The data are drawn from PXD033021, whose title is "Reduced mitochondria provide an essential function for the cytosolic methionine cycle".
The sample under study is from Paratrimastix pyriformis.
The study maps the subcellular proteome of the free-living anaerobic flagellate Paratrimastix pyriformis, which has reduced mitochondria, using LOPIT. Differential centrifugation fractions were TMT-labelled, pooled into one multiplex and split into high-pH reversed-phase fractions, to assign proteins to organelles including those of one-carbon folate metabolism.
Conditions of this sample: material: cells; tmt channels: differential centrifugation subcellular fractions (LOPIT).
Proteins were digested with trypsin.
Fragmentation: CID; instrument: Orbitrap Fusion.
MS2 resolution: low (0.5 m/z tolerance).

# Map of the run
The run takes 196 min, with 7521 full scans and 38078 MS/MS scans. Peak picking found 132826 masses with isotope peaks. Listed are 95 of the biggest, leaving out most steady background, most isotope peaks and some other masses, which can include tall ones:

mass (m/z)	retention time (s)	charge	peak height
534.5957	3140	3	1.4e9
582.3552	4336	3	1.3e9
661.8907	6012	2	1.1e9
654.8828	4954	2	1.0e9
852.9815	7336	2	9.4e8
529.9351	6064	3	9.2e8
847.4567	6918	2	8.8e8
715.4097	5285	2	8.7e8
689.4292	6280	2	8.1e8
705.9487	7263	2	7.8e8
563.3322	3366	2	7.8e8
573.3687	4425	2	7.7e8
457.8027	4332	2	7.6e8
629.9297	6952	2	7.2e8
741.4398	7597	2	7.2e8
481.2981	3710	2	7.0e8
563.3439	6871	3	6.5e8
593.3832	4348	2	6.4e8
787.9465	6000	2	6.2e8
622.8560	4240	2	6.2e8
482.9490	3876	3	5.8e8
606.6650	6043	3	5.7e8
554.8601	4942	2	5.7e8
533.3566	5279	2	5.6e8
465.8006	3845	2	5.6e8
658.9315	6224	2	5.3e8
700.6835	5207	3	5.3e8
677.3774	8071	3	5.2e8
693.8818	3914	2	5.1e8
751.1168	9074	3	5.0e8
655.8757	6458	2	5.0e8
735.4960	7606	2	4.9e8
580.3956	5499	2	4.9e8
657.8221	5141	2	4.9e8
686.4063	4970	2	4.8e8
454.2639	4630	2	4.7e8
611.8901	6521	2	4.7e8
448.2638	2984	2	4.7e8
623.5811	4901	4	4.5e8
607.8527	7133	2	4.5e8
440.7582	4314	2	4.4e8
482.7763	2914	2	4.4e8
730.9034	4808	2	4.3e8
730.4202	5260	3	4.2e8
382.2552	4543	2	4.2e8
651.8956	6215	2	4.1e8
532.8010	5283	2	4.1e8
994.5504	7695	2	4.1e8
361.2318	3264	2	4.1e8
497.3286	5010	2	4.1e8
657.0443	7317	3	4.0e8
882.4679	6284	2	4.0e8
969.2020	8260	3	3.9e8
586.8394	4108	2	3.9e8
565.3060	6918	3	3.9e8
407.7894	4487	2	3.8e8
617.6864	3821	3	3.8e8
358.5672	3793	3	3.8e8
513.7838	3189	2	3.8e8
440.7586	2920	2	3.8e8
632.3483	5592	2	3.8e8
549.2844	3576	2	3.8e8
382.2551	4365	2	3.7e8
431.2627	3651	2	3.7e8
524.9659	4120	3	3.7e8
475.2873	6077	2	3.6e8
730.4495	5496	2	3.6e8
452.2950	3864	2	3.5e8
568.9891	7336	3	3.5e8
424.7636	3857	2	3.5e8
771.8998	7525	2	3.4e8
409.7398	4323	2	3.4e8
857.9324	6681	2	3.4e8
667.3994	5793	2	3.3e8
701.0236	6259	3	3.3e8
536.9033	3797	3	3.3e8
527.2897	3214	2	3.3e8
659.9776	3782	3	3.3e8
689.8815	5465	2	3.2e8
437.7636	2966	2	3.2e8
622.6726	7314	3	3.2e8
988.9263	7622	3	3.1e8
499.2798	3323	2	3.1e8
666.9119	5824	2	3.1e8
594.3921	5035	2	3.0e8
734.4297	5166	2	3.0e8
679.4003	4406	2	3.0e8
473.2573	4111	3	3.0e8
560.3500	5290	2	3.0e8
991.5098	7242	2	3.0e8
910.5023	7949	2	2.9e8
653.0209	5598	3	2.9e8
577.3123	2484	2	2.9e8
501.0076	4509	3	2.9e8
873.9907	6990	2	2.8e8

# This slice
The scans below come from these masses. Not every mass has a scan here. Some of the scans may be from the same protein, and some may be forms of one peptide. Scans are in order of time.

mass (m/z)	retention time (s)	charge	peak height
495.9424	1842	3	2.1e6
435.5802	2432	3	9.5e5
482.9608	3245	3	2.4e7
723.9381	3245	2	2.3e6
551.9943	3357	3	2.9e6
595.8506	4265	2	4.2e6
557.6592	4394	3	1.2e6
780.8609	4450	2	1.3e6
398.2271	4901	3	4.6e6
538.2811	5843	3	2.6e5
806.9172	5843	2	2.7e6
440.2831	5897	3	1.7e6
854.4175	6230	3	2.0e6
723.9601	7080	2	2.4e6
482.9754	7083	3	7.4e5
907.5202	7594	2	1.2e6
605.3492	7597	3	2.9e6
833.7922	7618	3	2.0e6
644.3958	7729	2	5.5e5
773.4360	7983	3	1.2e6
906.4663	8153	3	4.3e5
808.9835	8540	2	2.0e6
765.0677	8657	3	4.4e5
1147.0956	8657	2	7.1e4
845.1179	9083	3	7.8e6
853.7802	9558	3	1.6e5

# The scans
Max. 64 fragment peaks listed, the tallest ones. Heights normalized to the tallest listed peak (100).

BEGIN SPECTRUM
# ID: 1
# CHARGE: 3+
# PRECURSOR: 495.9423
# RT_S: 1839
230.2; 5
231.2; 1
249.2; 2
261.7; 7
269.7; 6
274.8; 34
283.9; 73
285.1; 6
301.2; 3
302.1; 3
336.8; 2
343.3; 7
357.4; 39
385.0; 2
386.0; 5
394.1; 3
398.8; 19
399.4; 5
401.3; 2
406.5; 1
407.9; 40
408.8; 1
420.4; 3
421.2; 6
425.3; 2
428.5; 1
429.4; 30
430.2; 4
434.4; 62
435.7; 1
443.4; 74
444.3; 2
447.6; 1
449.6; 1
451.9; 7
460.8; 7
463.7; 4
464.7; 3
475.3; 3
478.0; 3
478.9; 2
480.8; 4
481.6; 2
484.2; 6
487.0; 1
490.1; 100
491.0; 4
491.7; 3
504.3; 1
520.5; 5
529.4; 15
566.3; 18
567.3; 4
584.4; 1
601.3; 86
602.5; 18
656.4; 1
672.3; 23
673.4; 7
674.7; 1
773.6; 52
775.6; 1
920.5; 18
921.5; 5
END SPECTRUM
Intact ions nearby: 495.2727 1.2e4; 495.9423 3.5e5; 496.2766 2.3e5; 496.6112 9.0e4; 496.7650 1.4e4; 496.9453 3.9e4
Fragment matches:
601.3  y5+
301.2  y5++
672.3  y6+ +A
773.6  y7+ +T
920.5  y8+ +F
460.8  y8++
529.4  y9++ +H
429.4  b2+ +K(+229.16)A
566.3  b3+ +H
283.9  b3++
407.9  b5++ +FT
443.4  b6++ +A
398.8  b5-H2O++
434.4  b6-H2O++
401.3  a2+
357.4  b4++ or b8+++
490.1  prec-H2O+++
430.2  b2+ 13C
567.3  b3+ 13C
602.5  y5+ 13C
673.4  y6+ 13C
921.5  y8+ 13C
Sequence: K(+229.16)AHFTAPSNQR, probability 0.80; (+229.16)-KAHFTAPSNQR, probability 0.15
Source protein: 60S ribosomal protein L26 (PAPYR_5288, A0ABQ8UN77)

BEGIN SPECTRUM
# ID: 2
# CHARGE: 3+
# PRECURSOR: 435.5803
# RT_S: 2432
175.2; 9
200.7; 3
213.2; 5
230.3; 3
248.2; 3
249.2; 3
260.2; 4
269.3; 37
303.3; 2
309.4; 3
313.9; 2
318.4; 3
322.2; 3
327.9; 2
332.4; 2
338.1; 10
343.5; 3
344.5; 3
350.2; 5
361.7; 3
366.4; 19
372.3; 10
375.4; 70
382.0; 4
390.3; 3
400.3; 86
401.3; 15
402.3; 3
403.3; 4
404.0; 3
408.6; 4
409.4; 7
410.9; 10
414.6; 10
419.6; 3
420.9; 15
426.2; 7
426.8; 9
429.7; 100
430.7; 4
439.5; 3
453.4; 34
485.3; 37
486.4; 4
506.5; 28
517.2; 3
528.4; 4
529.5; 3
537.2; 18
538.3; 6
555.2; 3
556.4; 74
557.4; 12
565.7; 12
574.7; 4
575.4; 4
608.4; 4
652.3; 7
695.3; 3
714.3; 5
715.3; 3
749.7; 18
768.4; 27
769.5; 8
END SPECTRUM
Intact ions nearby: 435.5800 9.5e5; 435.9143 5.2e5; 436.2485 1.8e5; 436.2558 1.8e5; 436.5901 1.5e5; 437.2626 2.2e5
Fragment matches:
175.2  y1+ +R
303.3  y2+ +Q
400.3  y3+ +P
537.2  y4+ +H
269.3  y4++
652.3  y5+ +D
375.4  y6++ +P
410.9  y7++ +A
372.3  b2+ +(+229.16)-AA
485.3  b3+ +L
556.4  b4+ +A
768.4  b6+ +PD
453.4  b7++ +H
565.7  b9++ +PQ
366.4  y6-H2O++
429.7  prec-H2O+++
401.3  y3+ 13C
486.4  b3+ 13C
538.3  y4+ 13C
557.4  b4+ 13C
769.5  b6+ 13C
Sequence: (+229.16)-AALAPDHPQR, probability 0.99
Source protein: Nuclear cap-binding protein subunit 1 (PAPYR_10227, A0ABQ8U6I2)

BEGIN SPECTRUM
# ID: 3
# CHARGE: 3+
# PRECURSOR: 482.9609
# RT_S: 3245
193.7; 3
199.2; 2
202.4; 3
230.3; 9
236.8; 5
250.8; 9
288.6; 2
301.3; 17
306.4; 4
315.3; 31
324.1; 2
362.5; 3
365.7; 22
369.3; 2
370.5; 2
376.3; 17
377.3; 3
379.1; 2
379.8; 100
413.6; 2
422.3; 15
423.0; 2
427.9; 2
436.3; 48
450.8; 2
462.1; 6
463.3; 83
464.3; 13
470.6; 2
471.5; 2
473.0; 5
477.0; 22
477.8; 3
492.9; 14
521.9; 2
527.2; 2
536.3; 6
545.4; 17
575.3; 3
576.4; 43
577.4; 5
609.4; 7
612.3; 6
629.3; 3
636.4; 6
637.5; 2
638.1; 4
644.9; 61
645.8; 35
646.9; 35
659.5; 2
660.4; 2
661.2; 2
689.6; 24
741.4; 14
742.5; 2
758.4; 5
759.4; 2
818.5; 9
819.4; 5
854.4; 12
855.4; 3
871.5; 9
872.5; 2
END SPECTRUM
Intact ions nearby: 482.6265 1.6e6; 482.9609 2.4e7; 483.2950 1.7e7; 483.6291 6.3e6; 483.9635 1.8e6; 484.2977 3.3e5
Fragment matches:
376.3  y1+ +K(+229.16)
463.3  y2+ +S
576.4  y3+ +I
818.5  y5+ +EI
193.7  b1++ +(+229.16)-R
250.8  b2++ +N
629.3  b3+ +E
315.3  b3++
758.4  b4+ +E
379.8  b4++
871.5  b5+ +I
436.3  b5++
492.9  b6++ +I
536.3  b7++ +S
741.4  b4-NH3+
477.0  prec-H2O+++
377.3  y1+ 13C
464.3  y2+ 13C
577.4  y3+ 13C
742.5  b4-NH3+ 13C
759.4  b4+ 13C
819.4  y5+ 13C
872.5  b5+ 13C
Sequence: (+229.16)-RNEEIISK(+229.16), probability 0.99
Source protein: Synaptobrevin (PAPYR_9083, A0ABQ8U978)

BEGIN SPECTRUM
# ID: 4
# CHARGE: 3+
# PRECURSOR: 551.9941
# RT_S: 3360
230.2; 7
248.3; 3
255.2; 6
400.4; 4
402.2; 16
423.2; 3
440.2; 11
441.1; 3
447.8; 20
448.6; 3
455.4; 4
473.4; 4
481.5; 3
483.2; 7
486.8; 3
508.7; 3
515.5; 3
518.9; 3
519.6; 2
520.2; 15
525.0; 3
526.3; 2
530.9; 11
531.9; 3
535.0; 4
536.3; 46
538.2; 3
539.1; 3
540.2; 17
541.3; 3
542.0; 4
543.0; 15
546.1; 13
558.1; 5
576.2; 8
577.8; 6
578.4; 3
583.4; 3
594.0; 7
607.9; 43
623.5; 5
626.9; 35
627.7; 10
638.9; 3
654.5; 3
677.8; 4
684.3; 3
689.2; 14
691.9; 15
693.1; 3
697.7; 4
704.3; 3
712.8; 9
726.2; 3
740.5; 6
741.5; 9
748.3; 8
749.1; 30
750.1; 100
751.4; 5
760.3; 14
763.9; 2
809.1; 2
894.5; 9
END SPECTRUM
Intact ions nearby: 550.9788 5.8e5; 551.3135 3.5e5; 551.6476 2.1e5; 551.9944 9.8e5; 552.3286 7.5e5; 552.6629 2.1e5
Fragment matches:
440.2  y4+
894.5  y6+ +PK(+229.16)
447.8  y6++
540.2  y8++ +LA
583.4  y9++ +S
626.9  y10++ +S
684.3  y11++ +D
402.2  b2+ +(+229.16)-GD
576.2  b4+ +SS
689.2  b5+ +L
760.3  b6+ +A
607.9  b8++ +PK(+229.16)
691.9  b10++ +PA
740.5  b11++ +P
423.2  y4-NH3+
546.1  prec-H2O+++
441.1  y4+ 13C
Sequence: (+229.16)-GDSSLAPK(+229.16)PAPR, probability 0.99
Source protein: Pre-mRNA-splicing factor RBM22 (PAPYR_4879, A0ABQ8UN12)

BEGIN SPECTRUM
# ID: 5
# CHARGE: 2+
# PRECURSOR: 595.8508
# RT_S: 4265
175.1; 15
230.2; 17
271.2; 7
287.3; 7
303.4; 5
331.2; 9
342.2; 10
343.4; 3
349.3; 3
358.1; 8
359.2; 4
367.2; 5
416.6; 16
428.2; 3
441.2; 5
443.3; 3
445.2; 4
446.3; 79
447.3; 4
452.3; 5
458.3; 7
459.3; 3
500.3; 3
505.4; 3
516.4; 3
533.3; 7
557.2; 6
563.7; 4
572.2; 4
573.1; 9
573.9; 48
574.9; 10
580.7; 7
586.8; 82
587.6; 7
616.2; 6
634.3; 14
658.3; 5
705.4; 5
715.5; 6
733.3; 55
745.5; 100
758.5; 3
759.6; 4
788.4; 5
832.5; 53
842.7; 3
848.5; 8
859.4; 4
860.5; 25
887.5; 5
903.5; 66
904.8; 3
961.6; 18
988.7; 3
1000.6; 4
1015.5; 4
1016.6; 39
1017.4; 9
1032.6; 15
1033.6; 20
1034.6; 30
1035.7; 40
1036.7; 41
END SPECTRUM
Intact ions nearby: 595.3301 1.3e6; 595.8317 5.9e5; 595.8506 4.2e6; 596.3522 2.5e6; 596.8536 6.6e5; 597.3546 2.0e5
Fragment matches:
175.1  y1+ +R
359.2  y3+ +AL
458.3  y4+ +V
745.5  y7+ +STV
860.5  y8+ +D
331.2  b1+ +(+229.16)-T
446.3  b2+ +D
533.3  b3+ +S
634.3  b4+ +T
733.3  b5+ +V
832.5  b6+ +V
903.5  b7+ +A
1016.6  b8+ +L
271.2  y2-NH3+
342.2  y3-NH3+
441.2  y4-NH3+
428.2  b2-H2O+
715.5  b5-H2O+
303.4  a1+
505.4  a3+
705.4  a5+
586.8  prec-H2O++
447.3  b2+ 13C
459.3  y4+ 13C
Sequence: (+229.16)-TDSTVVALR, probability 0.99
Source protein: Nuclear cap-binding protein subunit 1 (PAPYR_10227, A0ABQ8U6I2)

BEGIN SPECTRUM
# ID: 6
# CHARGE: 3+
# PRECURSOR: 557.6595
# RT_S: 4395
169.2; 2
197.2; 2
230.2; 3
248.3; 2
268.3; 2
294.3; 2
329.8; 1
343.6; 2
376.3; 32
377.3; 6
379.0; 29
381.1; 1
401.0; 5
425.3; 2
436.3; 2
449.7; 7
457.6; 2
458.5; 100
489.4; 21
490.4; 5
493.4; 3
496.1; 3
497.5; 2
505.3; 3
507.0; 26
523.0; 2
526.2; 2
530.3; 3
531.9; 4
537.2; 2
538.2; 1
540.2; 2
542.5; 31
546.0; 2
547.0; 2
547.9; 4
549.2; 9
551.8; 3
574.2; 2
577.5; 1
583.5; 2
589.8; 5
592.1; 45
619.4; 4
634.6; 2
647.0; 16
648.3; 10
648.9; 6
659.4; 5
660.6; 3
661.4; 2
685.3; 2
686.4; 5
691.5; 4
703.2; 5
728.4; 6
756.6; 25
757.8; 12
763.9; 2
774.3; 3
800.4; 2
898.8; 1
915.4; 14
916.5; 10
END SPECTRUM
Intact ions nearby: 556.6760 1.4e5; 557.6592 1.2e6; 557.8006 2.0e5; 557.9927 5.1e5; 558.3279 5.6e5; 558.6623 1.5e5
Fragment matches:
376.3  y1+ +K(+229.16)
489.4  y2+ +I
659.4  y4+ +VA
756.6  y5+ +P
379.0  y5++
493.4  y7++ +ND
542.5  y8++ +V
530.3  b2+ +(+229.16)-YH
686.4  b4+ +GV
800.4  b5+ +N
915.4  b6+ +D
458.5  b6++
507.0  b7++ +P
592.1  b9++ +VA
648.3  b10++ +I
377.3  y1+ 13C
490.4  y2+ 13C
916.5  b6+ 13C
Sequence: (+229.16)-YHGVNDPVAIK(+229.16), probability 0.99
Source protein: Pre-mRNA-splicing factor RBM22 (PAPYR_4879, A0ABQ8UN12)

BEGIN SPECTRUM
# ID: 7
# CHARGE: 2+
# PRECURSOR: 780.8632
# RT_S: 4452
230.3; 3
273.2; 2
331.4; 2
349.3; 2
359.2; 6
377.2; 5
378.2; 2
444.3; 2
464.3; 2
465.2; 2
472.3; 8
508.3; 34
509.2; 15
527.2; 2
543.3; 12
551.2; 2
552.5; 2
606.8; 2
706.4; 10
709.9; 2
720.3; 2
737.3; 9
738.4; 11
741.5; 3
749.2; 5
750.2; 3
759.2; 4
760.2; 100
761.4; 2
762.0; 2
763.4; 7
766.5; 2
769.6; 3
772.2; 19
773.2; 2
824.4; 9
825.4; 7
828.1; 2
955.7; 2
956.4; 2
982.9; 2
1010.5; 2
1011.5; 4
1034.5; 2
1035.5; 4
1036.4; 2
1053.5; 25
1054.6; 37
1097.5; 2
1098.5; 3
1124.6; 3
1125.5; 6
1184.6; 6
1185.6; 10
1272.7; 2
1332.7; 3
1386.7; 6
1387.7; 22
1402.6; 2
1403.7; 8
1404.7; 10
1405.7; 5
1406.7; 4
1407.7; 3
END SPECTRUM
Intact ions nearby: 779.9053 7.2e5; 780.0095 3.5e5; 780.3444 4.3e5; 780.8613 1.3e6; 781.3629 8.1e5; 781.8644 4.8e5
Fragment matches:
508.3  y4+
1184.6  y12+
377.2  b1+ +(+229.16)-F
464.3  b2+ +S
551.2  b3+ +S
1053.5  b9+
1124.6  b10+ +A
1386.7  b12+ +FD
1035.5  b9-H2O+
349.3  a1+
737.3  y7+ or b5+
824.4  y8+ or b6+
772.2  prec-H2O++
378.2  b1+ 13C
509.2  y4+ 13C
Sequence: (+229.16)-FSSGESGGDAFDR, probability 0.99
Source protein: Phosphoglycerate-bisphosphoglycerate mutase (PAPYR_149, A0ABQ8UUZ8)

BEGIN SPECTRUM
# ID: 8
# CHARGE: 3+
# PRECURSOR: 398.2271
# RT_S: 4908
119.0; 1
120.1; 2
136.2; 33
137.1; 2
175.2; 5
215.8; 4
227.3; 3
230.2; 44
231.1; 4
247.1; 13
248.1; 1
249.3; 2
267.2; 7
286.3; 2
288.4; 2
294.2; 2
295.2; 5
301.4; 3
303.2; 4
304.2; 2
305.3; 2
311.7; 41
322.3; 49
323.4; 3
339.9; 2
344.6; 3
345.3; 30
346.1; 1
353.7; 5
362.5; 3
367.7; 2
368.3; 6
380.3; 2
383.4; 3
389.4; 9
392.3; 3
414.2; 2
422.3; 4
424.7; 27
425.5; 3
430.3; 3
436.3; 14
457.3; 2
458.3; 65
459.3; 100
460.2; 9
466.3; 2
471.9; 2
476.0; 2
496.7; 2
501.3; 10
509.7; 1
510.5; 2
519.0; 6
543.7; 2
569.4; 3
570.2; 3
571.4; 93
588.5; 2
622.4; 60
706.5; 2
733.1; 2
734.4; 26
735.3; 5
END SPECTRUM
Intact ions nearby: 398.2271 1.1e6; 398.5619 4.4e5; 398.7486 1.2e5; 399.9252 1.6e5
Fragment matches:
175.2  y1+ +R
322.3  y2+ +F
459.3  y3+ +H
622.4  y4+ +Y
311.7  y4++
424.7  y6++ +IL
345.3  b1+ +(+229.16)-D
458.3  b2+ +I
571.4  b3+ +L
734.4  b4+ +Y
436.3  b5++ +H
430.3  a2+
501.3  b6-H2O++ or b6-NH3++
120.1  Imm-F
136.2  Imm-Y
460.2  y3+ 13C
Sequence: (+229.16)-DILYHFR, probability 0.99
Source protein: Nuclear cap-binding protein subunit 1 (PAPYR_10227, A0ABQ8U6I2)

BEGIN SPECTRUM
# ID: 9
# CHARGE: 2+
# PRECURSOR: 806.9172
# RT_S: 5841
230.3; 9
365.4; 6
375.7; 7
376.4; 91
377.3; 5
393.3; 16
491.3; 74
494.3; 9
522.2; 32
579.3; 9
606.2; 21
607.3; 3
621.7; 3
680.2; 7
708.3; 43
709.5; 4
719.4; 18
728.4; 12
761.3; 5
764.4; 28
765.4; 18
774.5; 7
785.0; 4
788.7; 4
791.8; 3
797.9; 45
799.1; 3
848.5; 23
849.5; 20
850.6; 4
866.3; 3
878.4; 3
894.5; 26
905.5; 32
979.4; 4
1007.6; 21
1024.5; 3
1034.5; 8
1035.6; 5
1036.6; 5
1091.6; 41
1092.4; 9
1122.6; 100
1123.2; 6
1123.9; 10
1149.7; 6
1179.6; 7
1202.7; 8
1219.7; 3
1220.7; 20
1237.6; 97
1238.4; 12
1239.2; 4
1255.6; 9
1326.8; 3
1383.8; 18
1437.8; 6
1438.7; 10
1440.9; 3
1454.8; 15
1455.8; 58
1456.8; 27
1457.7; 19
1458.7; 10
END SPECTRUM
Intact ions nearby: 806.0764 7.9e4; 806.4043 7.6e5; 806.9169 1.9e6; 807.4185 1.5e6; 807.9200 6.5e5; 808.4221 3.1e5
Fragment matches:
376.4  y1+ +K(+229.16)
491.3  y2+ +D
606.2  y3+ +D
719.4  y4+ +I
905.5  y5+ +W
1034.5  y6+ +E
1091.6  y7+ +G
1220.7  y8+ +E
393.3  b1+ +(+229.16)-Y
522.2  b2+ +E
579.3  b3+ +G
708.3  b4+ +E
894.5  b5+ +W
1007.6  b6+ +I
1122.6  b7+ +D
1237.6  b8+ +D
1202.7  y8-H2O+
1219.7  b8-H2O+
365.4  a1+
494.3  a2+
979.4  a6+
797.9  prec-H2O++
377.3  y1+ 13C
607.3  y3+ 13C
709.5  b4+ 13C
1035.6  y6+ 13C
1092.4  y7+ 13C
Sequence: (+229.16)-YEGEWIDDK(+229.16), probability 0.99
Source protein: Phosphatidylinositol-4-phosphate 5-kinase (PAPYR_9954, A0ABQ8U762)

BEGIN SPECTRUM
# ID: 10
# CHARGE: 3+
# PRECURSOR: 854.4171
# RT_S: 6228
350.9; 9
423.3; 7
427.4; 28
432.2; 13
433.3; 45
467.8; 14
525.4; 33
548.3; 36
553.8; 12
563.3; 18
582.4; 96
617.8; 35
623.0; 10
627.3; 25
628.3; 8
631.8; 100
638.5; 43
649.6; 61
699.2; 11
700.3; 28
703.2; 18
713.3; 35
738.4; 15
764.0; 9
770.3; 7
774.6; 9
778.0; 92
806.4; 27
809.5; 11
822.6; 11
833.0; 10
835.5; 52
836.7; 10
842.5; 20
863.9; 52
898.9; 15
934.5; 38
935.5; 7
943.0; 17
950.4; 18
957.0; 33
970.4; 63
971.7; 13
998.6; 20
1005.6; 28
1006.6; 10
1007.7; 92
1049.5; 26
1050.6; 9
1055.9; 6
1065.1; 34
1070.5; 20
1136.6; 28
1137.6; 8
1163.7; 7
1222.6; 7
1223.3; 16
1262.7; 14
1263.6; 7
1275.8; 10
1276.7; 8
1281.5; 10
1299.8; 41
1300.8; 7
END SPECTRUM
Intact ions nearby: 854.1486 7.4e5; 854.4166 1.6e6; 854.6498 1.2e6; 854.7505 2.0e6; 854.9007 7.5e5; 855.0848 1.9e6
Fragment matches:
433.3  y2+ +GK(+229.16)
548.3  y3+ +D
649.6  y4+ +T
835.5  y5+ +W
950.4  y6+ +D
1136.6  y8+ +EG
1299.8  y9+ +Y
563.3  b3+ +(+229.16)-GLY
350.9  b4++ +H
934.5  b6+ +YA
467.8  b6++
1049.5  b7+ +D
525.4  b7++
553.8  b8++ +G
1163.7  b9+ +G
582.4  b9++
1262.7  b10+ +V
631.8  b10++
713.3  b11++ +Y
778.0  b12++ +E
806.4  b13++ +G
863.9  b14++ +D
957.0  b15++ +W
1065.1  b17++ +TD
623.0  b10-H2O++
998.6  b16-H2O++
1055.9  b17-H2O++
700.3  y10++ or b4+
1007.7  b16++ or y7+
935.5  b6+ 13C
1050.6  b7+ 13C
1137.6  y8+ 13C
1263.6  b10+ 13C
1300.8  y9+ 13C
Sequence: (+229.16)-GLYHYADGGVYEGDWTDGK(+229.16), probability 0.99
Source protein: Phosphatidylinositol-4-phosphate 5-kinase (PAPYR_9954, A0ABQ8U762)

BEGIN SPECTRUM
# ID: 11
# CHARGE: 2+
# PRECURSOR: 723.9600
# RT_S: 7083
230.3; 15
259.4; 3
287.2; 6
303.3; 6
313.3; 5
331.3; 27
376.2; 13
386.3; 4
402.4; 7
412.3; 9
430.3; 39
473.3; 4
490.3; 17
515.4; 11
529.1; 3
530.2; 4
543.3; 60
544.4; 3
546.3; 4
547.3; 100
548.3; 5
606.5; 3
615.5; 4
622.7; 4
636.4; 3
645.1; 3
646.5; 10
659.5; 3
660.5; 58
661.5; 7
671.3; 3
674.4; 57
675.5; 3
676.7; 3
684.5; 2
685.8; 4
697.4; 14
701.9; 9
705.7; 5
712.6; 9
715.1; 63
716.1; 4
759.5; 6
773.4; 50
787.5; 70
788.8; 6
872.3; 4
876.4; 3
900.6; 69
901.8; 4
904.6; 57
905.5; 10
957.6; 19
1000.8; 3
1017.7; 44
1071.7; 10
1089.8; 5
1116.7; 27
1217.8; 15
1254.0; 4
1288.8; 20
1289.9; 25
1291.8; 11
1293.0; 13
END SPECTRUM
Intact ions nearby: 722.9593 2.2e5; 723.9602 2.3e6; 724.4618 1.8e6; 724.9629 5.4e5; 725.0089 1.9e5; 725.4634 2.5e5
Fragment matches:
376.2  y1+ +K(+229.16)
490.3  y2+ +N
547.3  y3+ +G
660.5  y4+ +I
773.4  y5+ +L
904.6  y6+ +M
1017.7  y7+ +I
1116.7  y8+ +V
331.3  b1+ +(+229.16)-T
430.3  b2+ +V
543.3  b3+ +I
674.4  b4+ +M
787.5  b5+ +L
900.6  b6+ +I
957.6  b7+ +G
1071.7  b8+ +N
473.3  y2-NH3+
412.3  b2-H2O+
303.3  a1+
402.4  a2+
515.4  a3+
646.5  a4+
715.1  prec-H2O++
544.4  b3+ 13C
548.3  y3+ 13C
661.5  y4+ 13C
675.5  b4+ 13C
905.5  y6+ 13C
Sequence: (+229.16)-TVIMLIGNK(+229.16), probability 0.99
Source protein: Ras-related protein Rab-14 (PAPYR_848, A0ABQ8UUY7)

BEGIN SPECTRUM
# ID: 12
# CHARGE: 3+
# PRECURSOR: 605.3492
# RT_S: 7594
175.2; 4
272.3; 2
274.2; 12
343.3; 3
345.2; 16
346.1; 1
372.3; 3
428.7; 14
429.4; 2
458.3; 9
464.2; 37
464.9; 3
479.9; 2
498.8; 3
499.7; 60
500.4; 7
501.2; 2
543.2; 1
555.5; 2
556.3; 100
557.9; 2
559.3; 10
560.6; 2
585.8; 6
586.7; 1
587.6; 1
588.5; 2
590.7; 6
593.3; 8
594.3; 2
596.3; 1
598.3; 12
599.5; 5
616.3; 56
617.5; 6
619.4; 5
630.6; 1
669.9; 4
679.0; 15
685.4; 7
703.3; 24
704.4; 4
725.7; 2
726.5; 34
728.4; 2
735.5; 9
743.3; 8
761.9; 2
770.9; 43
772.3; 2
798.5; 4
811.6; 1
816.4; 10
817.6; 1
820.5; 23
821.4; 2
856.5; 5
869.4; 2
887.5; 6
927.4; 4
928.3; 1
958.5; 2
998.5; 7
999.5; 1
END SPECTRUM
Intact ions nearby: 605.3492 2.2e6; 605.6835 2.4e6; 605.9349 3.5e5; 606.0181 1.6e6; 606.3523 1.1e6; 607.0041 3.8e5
Fragment matches:
175.2  y1+ +R
274.2  y2+ +V
345.2  y3+ +A
458.3  y4+ +L
559.3  y5+ +T
616.3  y6+ +G
703.3  y7+ +S
816.4  y8+ +L
887.5  y9+ +A
958.5  y10+ +A
743.3  b6+
856.5  b7+ +L
428.7  b7++
927.4  b8+ +A
464.2  b8++
998.5  b9+ +A
499.7  b9++
556.3  b10++ +L
679.0  b13++ +SGT
735.5  b14++ +L
770.9  b15++ +A
820.5  b16++ +V
685.4  y7-H2O+
798.5  y8-H2O+
619.4  b12-H2O++
669.9  b13-H2O++
726.5  b14-H2O++
761.9  b15-H2O++
598.3  b4-NH3+ or y6-H2O+
617.5  y6+ 13C
704.4  y7+ 13C
817.6  y8+ 13C
928.3  b8+ 13C
999.5  b9+ 13C
Sequence: (+229.16)-QGAEGALAALSGTLAVR, probability 0.99
Source protein: Pre-mRNA-splicing factor RBM22 (PAPYR_4879, A0ABQ8UN12)

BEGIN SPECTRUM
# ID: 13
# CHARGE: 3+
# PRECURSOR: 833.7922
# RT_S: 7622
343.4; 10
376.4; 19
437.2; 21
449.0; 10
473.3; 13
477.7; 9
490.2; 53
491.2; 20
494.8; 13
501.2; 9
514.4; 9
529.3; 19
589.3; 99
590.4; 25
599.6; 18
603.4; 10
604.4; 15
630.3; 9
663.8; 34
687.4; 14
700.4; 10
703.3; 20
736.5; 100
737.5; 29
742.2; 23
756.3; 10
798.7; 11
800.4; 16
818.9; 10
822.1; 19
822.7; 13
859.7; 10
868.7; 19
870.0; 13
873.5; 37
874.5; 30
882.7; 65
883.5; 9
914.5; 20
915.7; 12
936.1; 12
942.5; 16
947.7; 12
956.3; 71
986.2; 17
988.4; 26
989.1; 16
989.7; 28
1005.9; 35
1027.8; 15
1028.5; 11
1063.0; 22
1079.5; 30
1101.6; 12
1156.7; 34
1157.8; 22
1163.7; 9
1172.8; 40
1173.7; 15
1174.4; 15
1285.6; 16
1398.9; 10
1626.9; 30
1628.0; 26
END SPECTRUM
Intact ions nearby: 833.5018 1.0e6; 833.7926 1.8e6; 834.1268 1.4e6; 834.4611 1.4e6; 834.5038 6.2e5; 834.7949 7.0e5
Fragment matches:
490.2  y2+ +NK(+229.16)
589.3  y3+ +V
736.5  y4+ +F
873.5  y5+ +H
988.4  y6+ +D
494.8  y6++
1101.6  y7+ +L
986.2  y15++
1079.5  y17++ +GE
343.4  b1+ +(+229.16)-I
529.3  b3+ +GE
630.3  b4+ +T
687.4  b5+ +G
800.4  b6+ +L
914.5  b7+ +N
1156.7  b9+ +LE
700.4  b11++ +QN
756.3  b12++ +L
1626.9  b13+ +D
882.7  b14++ +H
956.3  b15++ +F
1005.9  b16++ +V
1063.0  b17++ +N
501.2  a3+
491.2  y2+ 13C
590.4  y3+ 13C
737.5  y4+ 13C
1157.8  b9+ 13C
1628.0  b13+ 13C
Sequence: (+229.16)-IGETGLNLEQNLDHFVNK(+229.16), probability 0.99
Source protein: Nuclear cap-binding protein subunit 1 (PAPYR_10227, A0ABQ8U6I2)

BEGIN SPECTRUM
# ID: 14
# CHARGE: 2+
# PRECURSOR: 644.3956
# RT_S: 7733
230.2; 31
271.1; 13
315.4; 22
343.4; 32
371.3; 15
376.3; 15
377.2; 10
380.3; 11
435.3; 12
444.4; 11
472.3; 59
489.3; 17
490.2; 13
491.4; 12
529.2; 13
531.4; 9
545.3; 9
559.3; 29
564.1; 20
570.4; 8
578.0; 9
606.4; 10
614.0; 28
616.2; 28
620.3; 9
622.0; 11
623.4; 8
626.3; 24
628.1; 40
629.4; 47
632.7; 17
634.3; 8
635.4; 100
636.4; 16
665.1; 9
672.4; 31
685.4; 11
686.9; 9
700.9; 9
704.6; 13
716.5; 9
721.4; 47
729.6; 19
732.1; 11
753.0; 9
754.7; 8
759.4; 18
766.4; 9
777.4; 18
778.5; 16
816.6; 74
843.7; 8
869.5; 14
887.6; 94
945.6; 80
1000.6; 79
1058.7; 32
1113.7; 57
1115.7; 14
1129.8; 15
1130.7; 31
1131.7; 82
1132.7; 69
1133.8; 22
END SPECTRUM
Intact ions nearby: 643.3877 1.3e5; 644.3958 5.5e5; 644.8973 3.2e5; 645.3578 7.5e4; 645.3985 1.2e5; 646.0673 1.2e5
Fragment matches:
529.2  y4+
729.6  y6+ +LS
816.6  y7+ +S
945.6  y8+ +E
343.4  b1+ +(+229.16)-L
472.3  b2+ +E
559.3  b3+ +S
672.4  b4+ +L
759.4  b5+ +S
887.6  b6+ +Q
1000.6  b7+ +L
1113.7  b8+ +L
271.1  y2-NH3+
869.5  b6-H2O+
315.4  a1+
444.4  a2+
531.4  a3+
635.4  prec-H2O++
Sequence: (+229.16)-LESLSQLLR, probability 0.99
Source protein: BRCT domain-containing protein (PAPYR_6123, A0ABQ8UIA6)

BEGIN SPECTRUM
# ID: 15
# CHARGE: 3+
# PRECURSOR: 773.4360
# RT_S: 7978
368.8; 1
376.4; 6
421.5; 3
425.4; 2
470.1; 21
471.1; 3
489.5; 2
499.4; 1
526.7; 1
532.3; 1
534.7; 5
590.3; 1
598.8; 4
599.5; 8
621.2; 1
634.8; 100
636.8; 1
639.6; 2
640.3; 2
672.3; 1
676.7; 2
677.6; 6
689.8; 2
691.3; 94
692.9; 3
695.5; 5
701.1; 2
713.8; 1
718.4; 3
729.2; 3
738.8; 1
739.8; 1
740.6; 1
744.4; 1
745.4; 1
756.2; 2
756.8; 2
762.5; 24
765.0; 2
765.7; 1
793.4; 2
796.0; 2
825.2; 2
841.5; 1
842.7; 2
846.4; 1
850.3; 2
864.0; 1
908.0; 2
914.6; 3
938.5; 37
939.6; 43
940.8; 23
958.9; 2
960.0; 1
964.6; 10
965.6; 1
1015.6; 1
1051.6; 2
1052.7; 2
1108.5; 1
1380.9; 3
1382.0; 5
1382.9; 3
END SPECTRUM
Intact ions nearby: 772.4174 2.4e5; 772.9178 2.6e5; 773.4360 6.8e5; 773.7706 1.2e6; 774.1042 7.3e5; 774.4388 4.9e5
Fragment matches:
938.5  y8+
470.1  y8++
425.4  b5++
598.8  b8++ +FAE
634.8  b9++ +A
1380.9  b10+ +L
691.3  b10++
718.4  b4-H2O+
Sequence: (+229.16)-LHQQLFAEALPPPDMLLR, probability 0.98
Source protein: FHA domain-containing protein (PAPYR_3376, A0ABQ8UMF7)

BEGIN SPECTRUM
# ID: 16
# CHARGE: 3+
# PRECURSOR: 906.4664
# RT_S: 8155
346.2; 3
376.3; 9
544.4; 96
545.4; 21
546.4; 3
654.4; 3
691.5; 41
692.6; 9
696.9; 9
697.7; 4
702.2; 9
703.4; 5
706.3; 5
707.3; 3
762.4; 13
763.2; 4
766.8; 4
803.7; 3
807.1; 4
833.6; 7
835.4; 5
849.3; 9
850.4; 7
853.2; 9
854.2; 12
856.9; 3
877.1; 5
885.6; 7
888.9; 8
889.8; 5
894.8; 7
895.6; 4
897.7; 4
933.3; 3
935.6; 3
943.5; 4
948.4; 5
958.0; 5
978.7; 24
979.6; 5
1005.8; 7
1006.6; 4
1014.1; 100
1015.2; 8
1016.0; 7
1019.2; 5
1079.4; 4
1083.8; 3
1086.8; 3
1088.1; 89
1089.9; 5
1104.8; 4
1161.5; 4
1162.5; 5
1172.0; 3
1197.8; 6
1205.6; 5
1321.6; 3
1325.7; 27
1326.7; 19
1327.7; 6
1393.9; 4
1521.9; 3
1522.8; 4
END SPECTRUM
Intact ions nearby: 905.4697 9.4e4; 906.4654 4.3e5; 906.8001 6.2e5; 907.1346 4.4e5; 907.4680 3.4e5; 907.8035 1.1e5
Fragment matches:
376.3  y1+ +K(+229.16)
544.4  y3+ +PA
691.5  y4+ +F
346.2  y4++
762.4  y5+ +A
833.6  y6+ +A
696.9  y11++
853.2  y14++ +PSQ
706.3  b4+
1325.7  b9+
1521.9  b11+ +PV
885.6  b13++ +FT
978.7  b15++ +DA
1014.1  b16++ +A
545.4  y3+ 13C
692.6  y4+ 13C
763.2  y5+ 13C
1326.7  b9+ 13C
Sequence: (+229.16)-NFSQFC(+57.02)PSQPVFTDAAFPAK(+229.16), probability 0.99
Source protein: BRCT domain-containing protein (PAPYR_6123, A0ABQ8UIA6)

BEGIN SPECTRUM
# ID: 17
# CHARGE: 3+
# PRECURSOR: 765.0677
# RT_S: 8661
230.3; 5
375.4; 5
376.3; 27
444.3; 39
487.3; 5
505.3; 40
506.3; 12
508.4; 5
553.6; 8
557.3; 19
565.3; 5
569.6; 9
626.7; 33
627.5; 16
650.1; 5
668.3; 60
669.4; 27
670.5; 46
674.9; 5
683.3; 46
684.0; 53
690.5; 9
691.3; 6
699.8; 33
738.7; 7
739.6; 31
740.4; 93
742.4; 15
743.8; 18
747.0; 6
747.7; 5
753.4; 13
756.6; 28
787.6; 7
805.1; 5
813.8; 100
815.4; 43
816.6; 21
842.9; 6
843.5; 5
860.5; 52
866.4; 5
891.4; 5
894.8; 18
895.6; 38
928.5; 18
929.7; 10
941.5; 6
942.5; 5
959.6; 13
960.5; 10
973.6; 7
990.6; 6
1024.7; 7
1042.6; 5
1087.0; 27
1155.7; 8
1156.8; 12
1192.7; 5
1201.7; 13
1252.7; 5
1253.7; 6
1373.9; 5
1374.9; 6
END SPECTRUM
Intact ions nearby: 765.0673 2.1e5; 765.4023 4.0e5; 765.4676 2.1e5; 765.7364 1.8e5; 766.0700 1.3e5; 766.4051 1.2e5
Fragment matches:
376.3  y1+ +K(+229.16)
505.3  y2+ +E
668.3  y3+ +Y
815.4  y4+ +F
928.5  y5+ +L
891.4  b6+
990.6  b7+ +V
1252.7  b9+ +DM(+15.99)
626.7  b9++
683.3  b10++ +I
739.6  b11++ +L
813.8  b12++ +F
894.8  b13++ +Y
959.6  b14++ +E
557.3  b3-H2O+
506.3  y2+ 13C
669.4  y3+ 13C
816.6  y4+ 13C
929.7  y5+ 13C
Sequence: (+229.16)-LMTDSNVDM(+15.99)ILFYEK(+229.16), probability 0.98
Source protein: Synaptobrevin (PAPYR_9083, A0ABQ8U978)

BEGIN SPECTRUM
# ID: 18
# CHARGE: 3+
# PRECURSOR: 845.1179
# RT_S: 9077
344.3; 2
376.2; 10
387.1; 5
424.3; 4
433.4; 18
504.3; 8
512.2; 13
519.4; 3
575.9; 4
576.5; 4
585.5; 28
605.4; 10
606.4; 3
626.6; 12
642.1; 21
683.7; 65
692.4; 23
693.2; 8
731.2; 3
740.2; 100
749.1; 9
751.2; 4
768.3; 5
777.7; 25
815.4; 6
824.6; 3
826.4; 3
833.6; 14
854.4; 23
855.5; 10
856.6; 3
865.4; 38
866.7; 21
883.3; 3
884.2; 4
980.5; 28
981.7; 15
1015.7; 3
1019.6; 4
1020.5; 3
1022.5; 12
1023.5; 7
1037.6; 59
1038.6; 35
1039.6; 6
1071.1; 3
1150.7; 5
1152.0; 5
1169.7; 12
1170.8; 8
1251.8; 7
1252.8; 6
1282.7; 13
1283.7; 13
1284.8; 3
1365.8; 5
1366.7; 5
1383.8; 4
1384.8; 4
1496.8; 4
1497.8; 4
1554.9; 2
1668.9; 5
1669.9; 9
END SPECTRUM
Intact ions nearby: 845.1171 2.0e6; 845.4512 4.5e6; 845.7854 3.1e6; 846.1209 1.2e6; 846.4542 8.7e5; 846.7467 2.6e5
Fragment matches:
376.2  y1+ +K(+229.16)
504.3  y2+ +Q
605.4  y3+ +T
865.4  y5+ +PY
433.4  y5++
980.5  y6+ +D
1037.6  y7+ +G
519.4  y7++
1150.7  y8+ +I
575.9  y8++
1251.8  y9+ +T
626.6  y9++
854.4  b6+
1022.5  b8+ +PA
1169.7  b9+ +F
585.5  b9++
1282.7  b10+ +I
642.1  b10++
692.4  b11++ +T
1496.8  b12+ +I
749.1  b12++
777.7  b13++ +G
1668.9  b14+ +D
883.3  b15++ +P
1019.6  y7-H2O+
1365.8  b11-H2O+
740.2  b12-H2O++
606.4  y3+ 13C
855.5  b6+ 13C
1023.5  b8+ 13C
1038.6  y7+ 13C
1170.8  b9+ 13C
1252.8  y9+ 13C
1366.7  b11-H2O+ 13C
1497.8  b12+ 13C
Sequence: (+229.16)-FGSFGEPAFITIGDPYTQK(+229.16), probability 0.99
Source protein: Cilia-and flagella-associated protein 96 (PAPYR_1457, A0ABQ8URP6)

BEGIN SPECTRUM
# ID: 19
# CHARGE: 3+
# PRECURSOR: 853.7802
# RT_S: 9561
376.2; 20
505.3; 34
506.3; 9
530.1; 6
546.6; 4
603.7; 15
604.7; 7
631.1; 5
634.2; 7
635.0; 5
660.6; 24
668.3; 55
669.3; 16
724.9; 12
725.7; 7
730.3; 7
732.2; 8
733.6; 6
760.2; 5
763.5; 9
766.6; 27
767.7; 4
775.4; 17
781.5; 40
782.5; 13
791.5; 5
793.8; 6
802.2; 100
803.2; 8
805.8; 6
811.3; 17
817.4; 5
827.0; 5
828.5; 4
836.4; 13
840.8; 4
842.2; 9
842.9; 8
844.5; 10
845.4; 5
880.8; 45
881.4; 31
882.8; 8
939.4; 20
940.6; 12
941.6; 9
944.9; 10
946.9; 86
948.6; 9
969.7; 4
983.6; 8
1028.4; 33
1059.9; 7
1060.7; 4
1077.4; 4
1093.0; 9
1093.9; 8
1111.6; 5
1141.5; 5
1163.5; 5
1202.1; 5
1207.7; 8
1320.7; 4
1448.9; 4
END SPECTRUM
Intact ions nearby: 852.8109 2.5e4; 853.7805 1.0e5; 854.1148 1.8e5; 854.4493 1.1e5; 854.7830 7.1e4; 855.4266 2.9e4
Fragment matches:
376.2  y1+ +K(+229.16)
505.3  y2+ +E
668.3  y3+ +Y
781.5  y4+ +I
939.4  y6+ +SA
1111.6  y8+ +TA
631.1  b4+
730.3  b5+ +V
603.7  b9++
660.6  b10++ +L
1448.9  b11+ +E
724.9  b11++
775.4  b12++ +T
811.3  b13++ +A
946.9  b16++ +SAI
1028.4  b17++ +Y
1093.0  b18++ +E
763.5  y4-H2O+
766.6  b12-H2O++
802.2  b13-H2O++
880.8  b15-H2O++
506.3  y2+ 13C
669.3  y3+ 13C
782.5  y4+ 13C
940.6  y6+ 13C
Sequence: (+229.16)-TGENVEEAFLETASAIYEK(+229.16), probability 0.99
Source protein: Ras-related protein Rab-14 (PAPYR_848, A0ABQ8UUY7)

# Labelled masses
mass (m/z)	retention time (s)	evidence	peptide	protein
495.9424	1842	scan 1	K(+229.16)AHFTAPSNQR (site uncertain)	60S ribosomal protein L26 (A0ABQ8UN77)
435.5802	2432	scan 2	(+229.16)-AALAPDHPQR	Nuclear cap-binding protein subunit 1 (A0ABQ8U6I2)
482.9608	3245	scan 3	(+229.16)-RNEEIISK(+229.16)	Synaptobrevin (A0ABQ8U978)
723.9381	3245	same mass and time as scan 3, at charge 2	(+229.16)-RNEEIISK(+229.16)	Synaptobrevin (A0ABQ8U978)
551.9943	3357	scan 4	(+229.16)-GDSSLAPK(+229.16)PAPR	Pre-mRNA-splicing factor RBM22 (A0ABQ8UN12)
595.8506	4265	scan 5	(+229.16)-TDSTVVALR	Nuclear cap-binding protein subunit 1 (A0ABQ8U6I2)
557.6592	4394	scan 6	(+229.16)-YHGVNDPVAIK(+229.16)	Pre-mRNA-splicing factor RBM22 (A0ABQ8UN12)
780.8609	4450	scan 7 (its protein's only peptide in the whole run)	(+229.16)-FSSGESGGDAFDR	Phosphoglycerate-bisphosphoglycerate mutase (A0ABQ8UUZ8) (rests on one peptide)
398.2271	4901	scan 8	(+229.16)-DILYHFR	Nuclear cap-binding protein subunit 1 (A0ABQ8U6I2)
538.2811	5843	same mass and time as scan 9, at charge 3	(+229.16)-YEGEWIDDK(+229.16)	Phosphatidylinositol-4-phosphate 5-kinase (A0ABQ8U762)
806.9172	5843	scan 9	(+229.16)-YEGEWIDDK(+229.16)	Phosphatidylinositol-4-phosphate 5-kinase (A0ABQ8U762)
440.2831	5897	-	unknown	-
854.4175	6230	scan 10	(+229.16)-GLYHYADGGVYEGDWTDGK(+229.16)	Phosphatidylinositol-4-phosphate 5-kinase (A0ABQ8U762)
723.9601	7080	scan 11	(+229.16)-TVIMLIGNK(+229.16)	Ras-related protein Rab-14 (A0ABQ8UUY7)
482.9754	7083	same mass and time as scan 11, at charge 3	(+229.16)-TVIMLIGNK(+229.16)	Ras-related protein Rab-14 (A0ABQ8UUY7)
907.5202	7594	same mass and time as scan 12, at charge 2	(+229.16)-QGAEGALAALSGTLAVR	Pre-mRNA-splicing factor RBM22 (A0ABQ8UN12)
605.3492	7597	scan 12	(+229.16)-QGAEGALAALSGTLAVR	Pre-mRNA-splicing factor RBM22 (A0ABQ8UN12)
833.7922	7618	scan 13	(+229.16)-IGETGLNLEQNLDHFVNK(+229.16)	Nuclear cap-binding protein subunit 1 (A0ABQ8U6I2)
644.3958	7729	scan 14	(+229.16)-LESLSQLLR	BRCT domain-containing protein (A0ABQ8UIA6)
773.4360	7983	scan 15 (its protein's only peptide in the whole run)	(+229.16)-LHQQLFAEALPPPDMLLR	FHA domain-containing protein (A0ABQ8UMF7) (rests on one peptide)
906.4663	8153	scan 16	(+229.16)-NFSQFC(+57.02)PSQPVFTDAAFPAK(+229.16)	BRCT domain-containing protein (A0ABQ8UIA6)
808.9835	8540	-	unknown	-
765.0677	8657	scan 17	(+229.16)-LMTDSNVDM(+15.99)ILFYEK(+229.16)	Synaptobrevin (A0ABQ8U978)
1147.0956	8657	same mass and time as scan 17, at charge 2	(+229.16)-LMTDSNVDM(+15.99)ILFYEK(+229.16)	Synaptobrevin (A0ABQ8U978)
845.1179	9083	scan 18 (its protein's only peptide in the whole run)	(+229.16)-FGSFGEPAFITIGDPYTQK(+229.16)	Cilia-and flagella-associated protein 96 (A0ABQ8URP6) (rests on one peptide)
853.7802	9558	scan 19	(+229.16)-TGENVEEAFLETASAIYEK(+229.16)	Ras-related protein Rab-14 (A0ABQ8UUY7)

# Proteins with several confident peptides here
- Scans 2, 5, 8 and 13: 4 peptides of Nuclear cap-binding protein subunit 1 (PAPYR_10227, A0ABQ8U6I2). These scans cover residues 12-29, 211-219, 321-327 and 438-447 of its 766 residues.
- Scans 3 and 17: 2 peptides of Synaptobrevin (PAPYR_9083, A0ABQ8U978). These scans cover residues 34-41 and 55-69 of its 187 residues.
- Scans 4, 6 and 12: 3 peptides of Pre-mRNA-splicing factor RBM22 (PAPYR_4879, A0ABQ8UN12). These scans cover residues 195-205, 271-287 and 298-309 of its 474 residues.
- Scans 9 and 10: 2 peptides of Phosphatidylinositol-4-phosphate 5-kinase (PAPYR_9954, A0ABQ8U762). These scans cover residues 49-57 and 159-177 of its 953 residues.
- Scans 11 and 19: 2 peptides of Ras-related protein Rab-14 (PAPYR_848, A0ABQ8UUY7). These scans cover residues 117-125 and 156-174 of its 217 residues.
- Scans 14 and 16: 2 peptides of BRCT domain-containing protein (PAPYR_6123, A0ABQ8UIA6). These scans cover residues 238-257 and 293-301 of its 649 residues.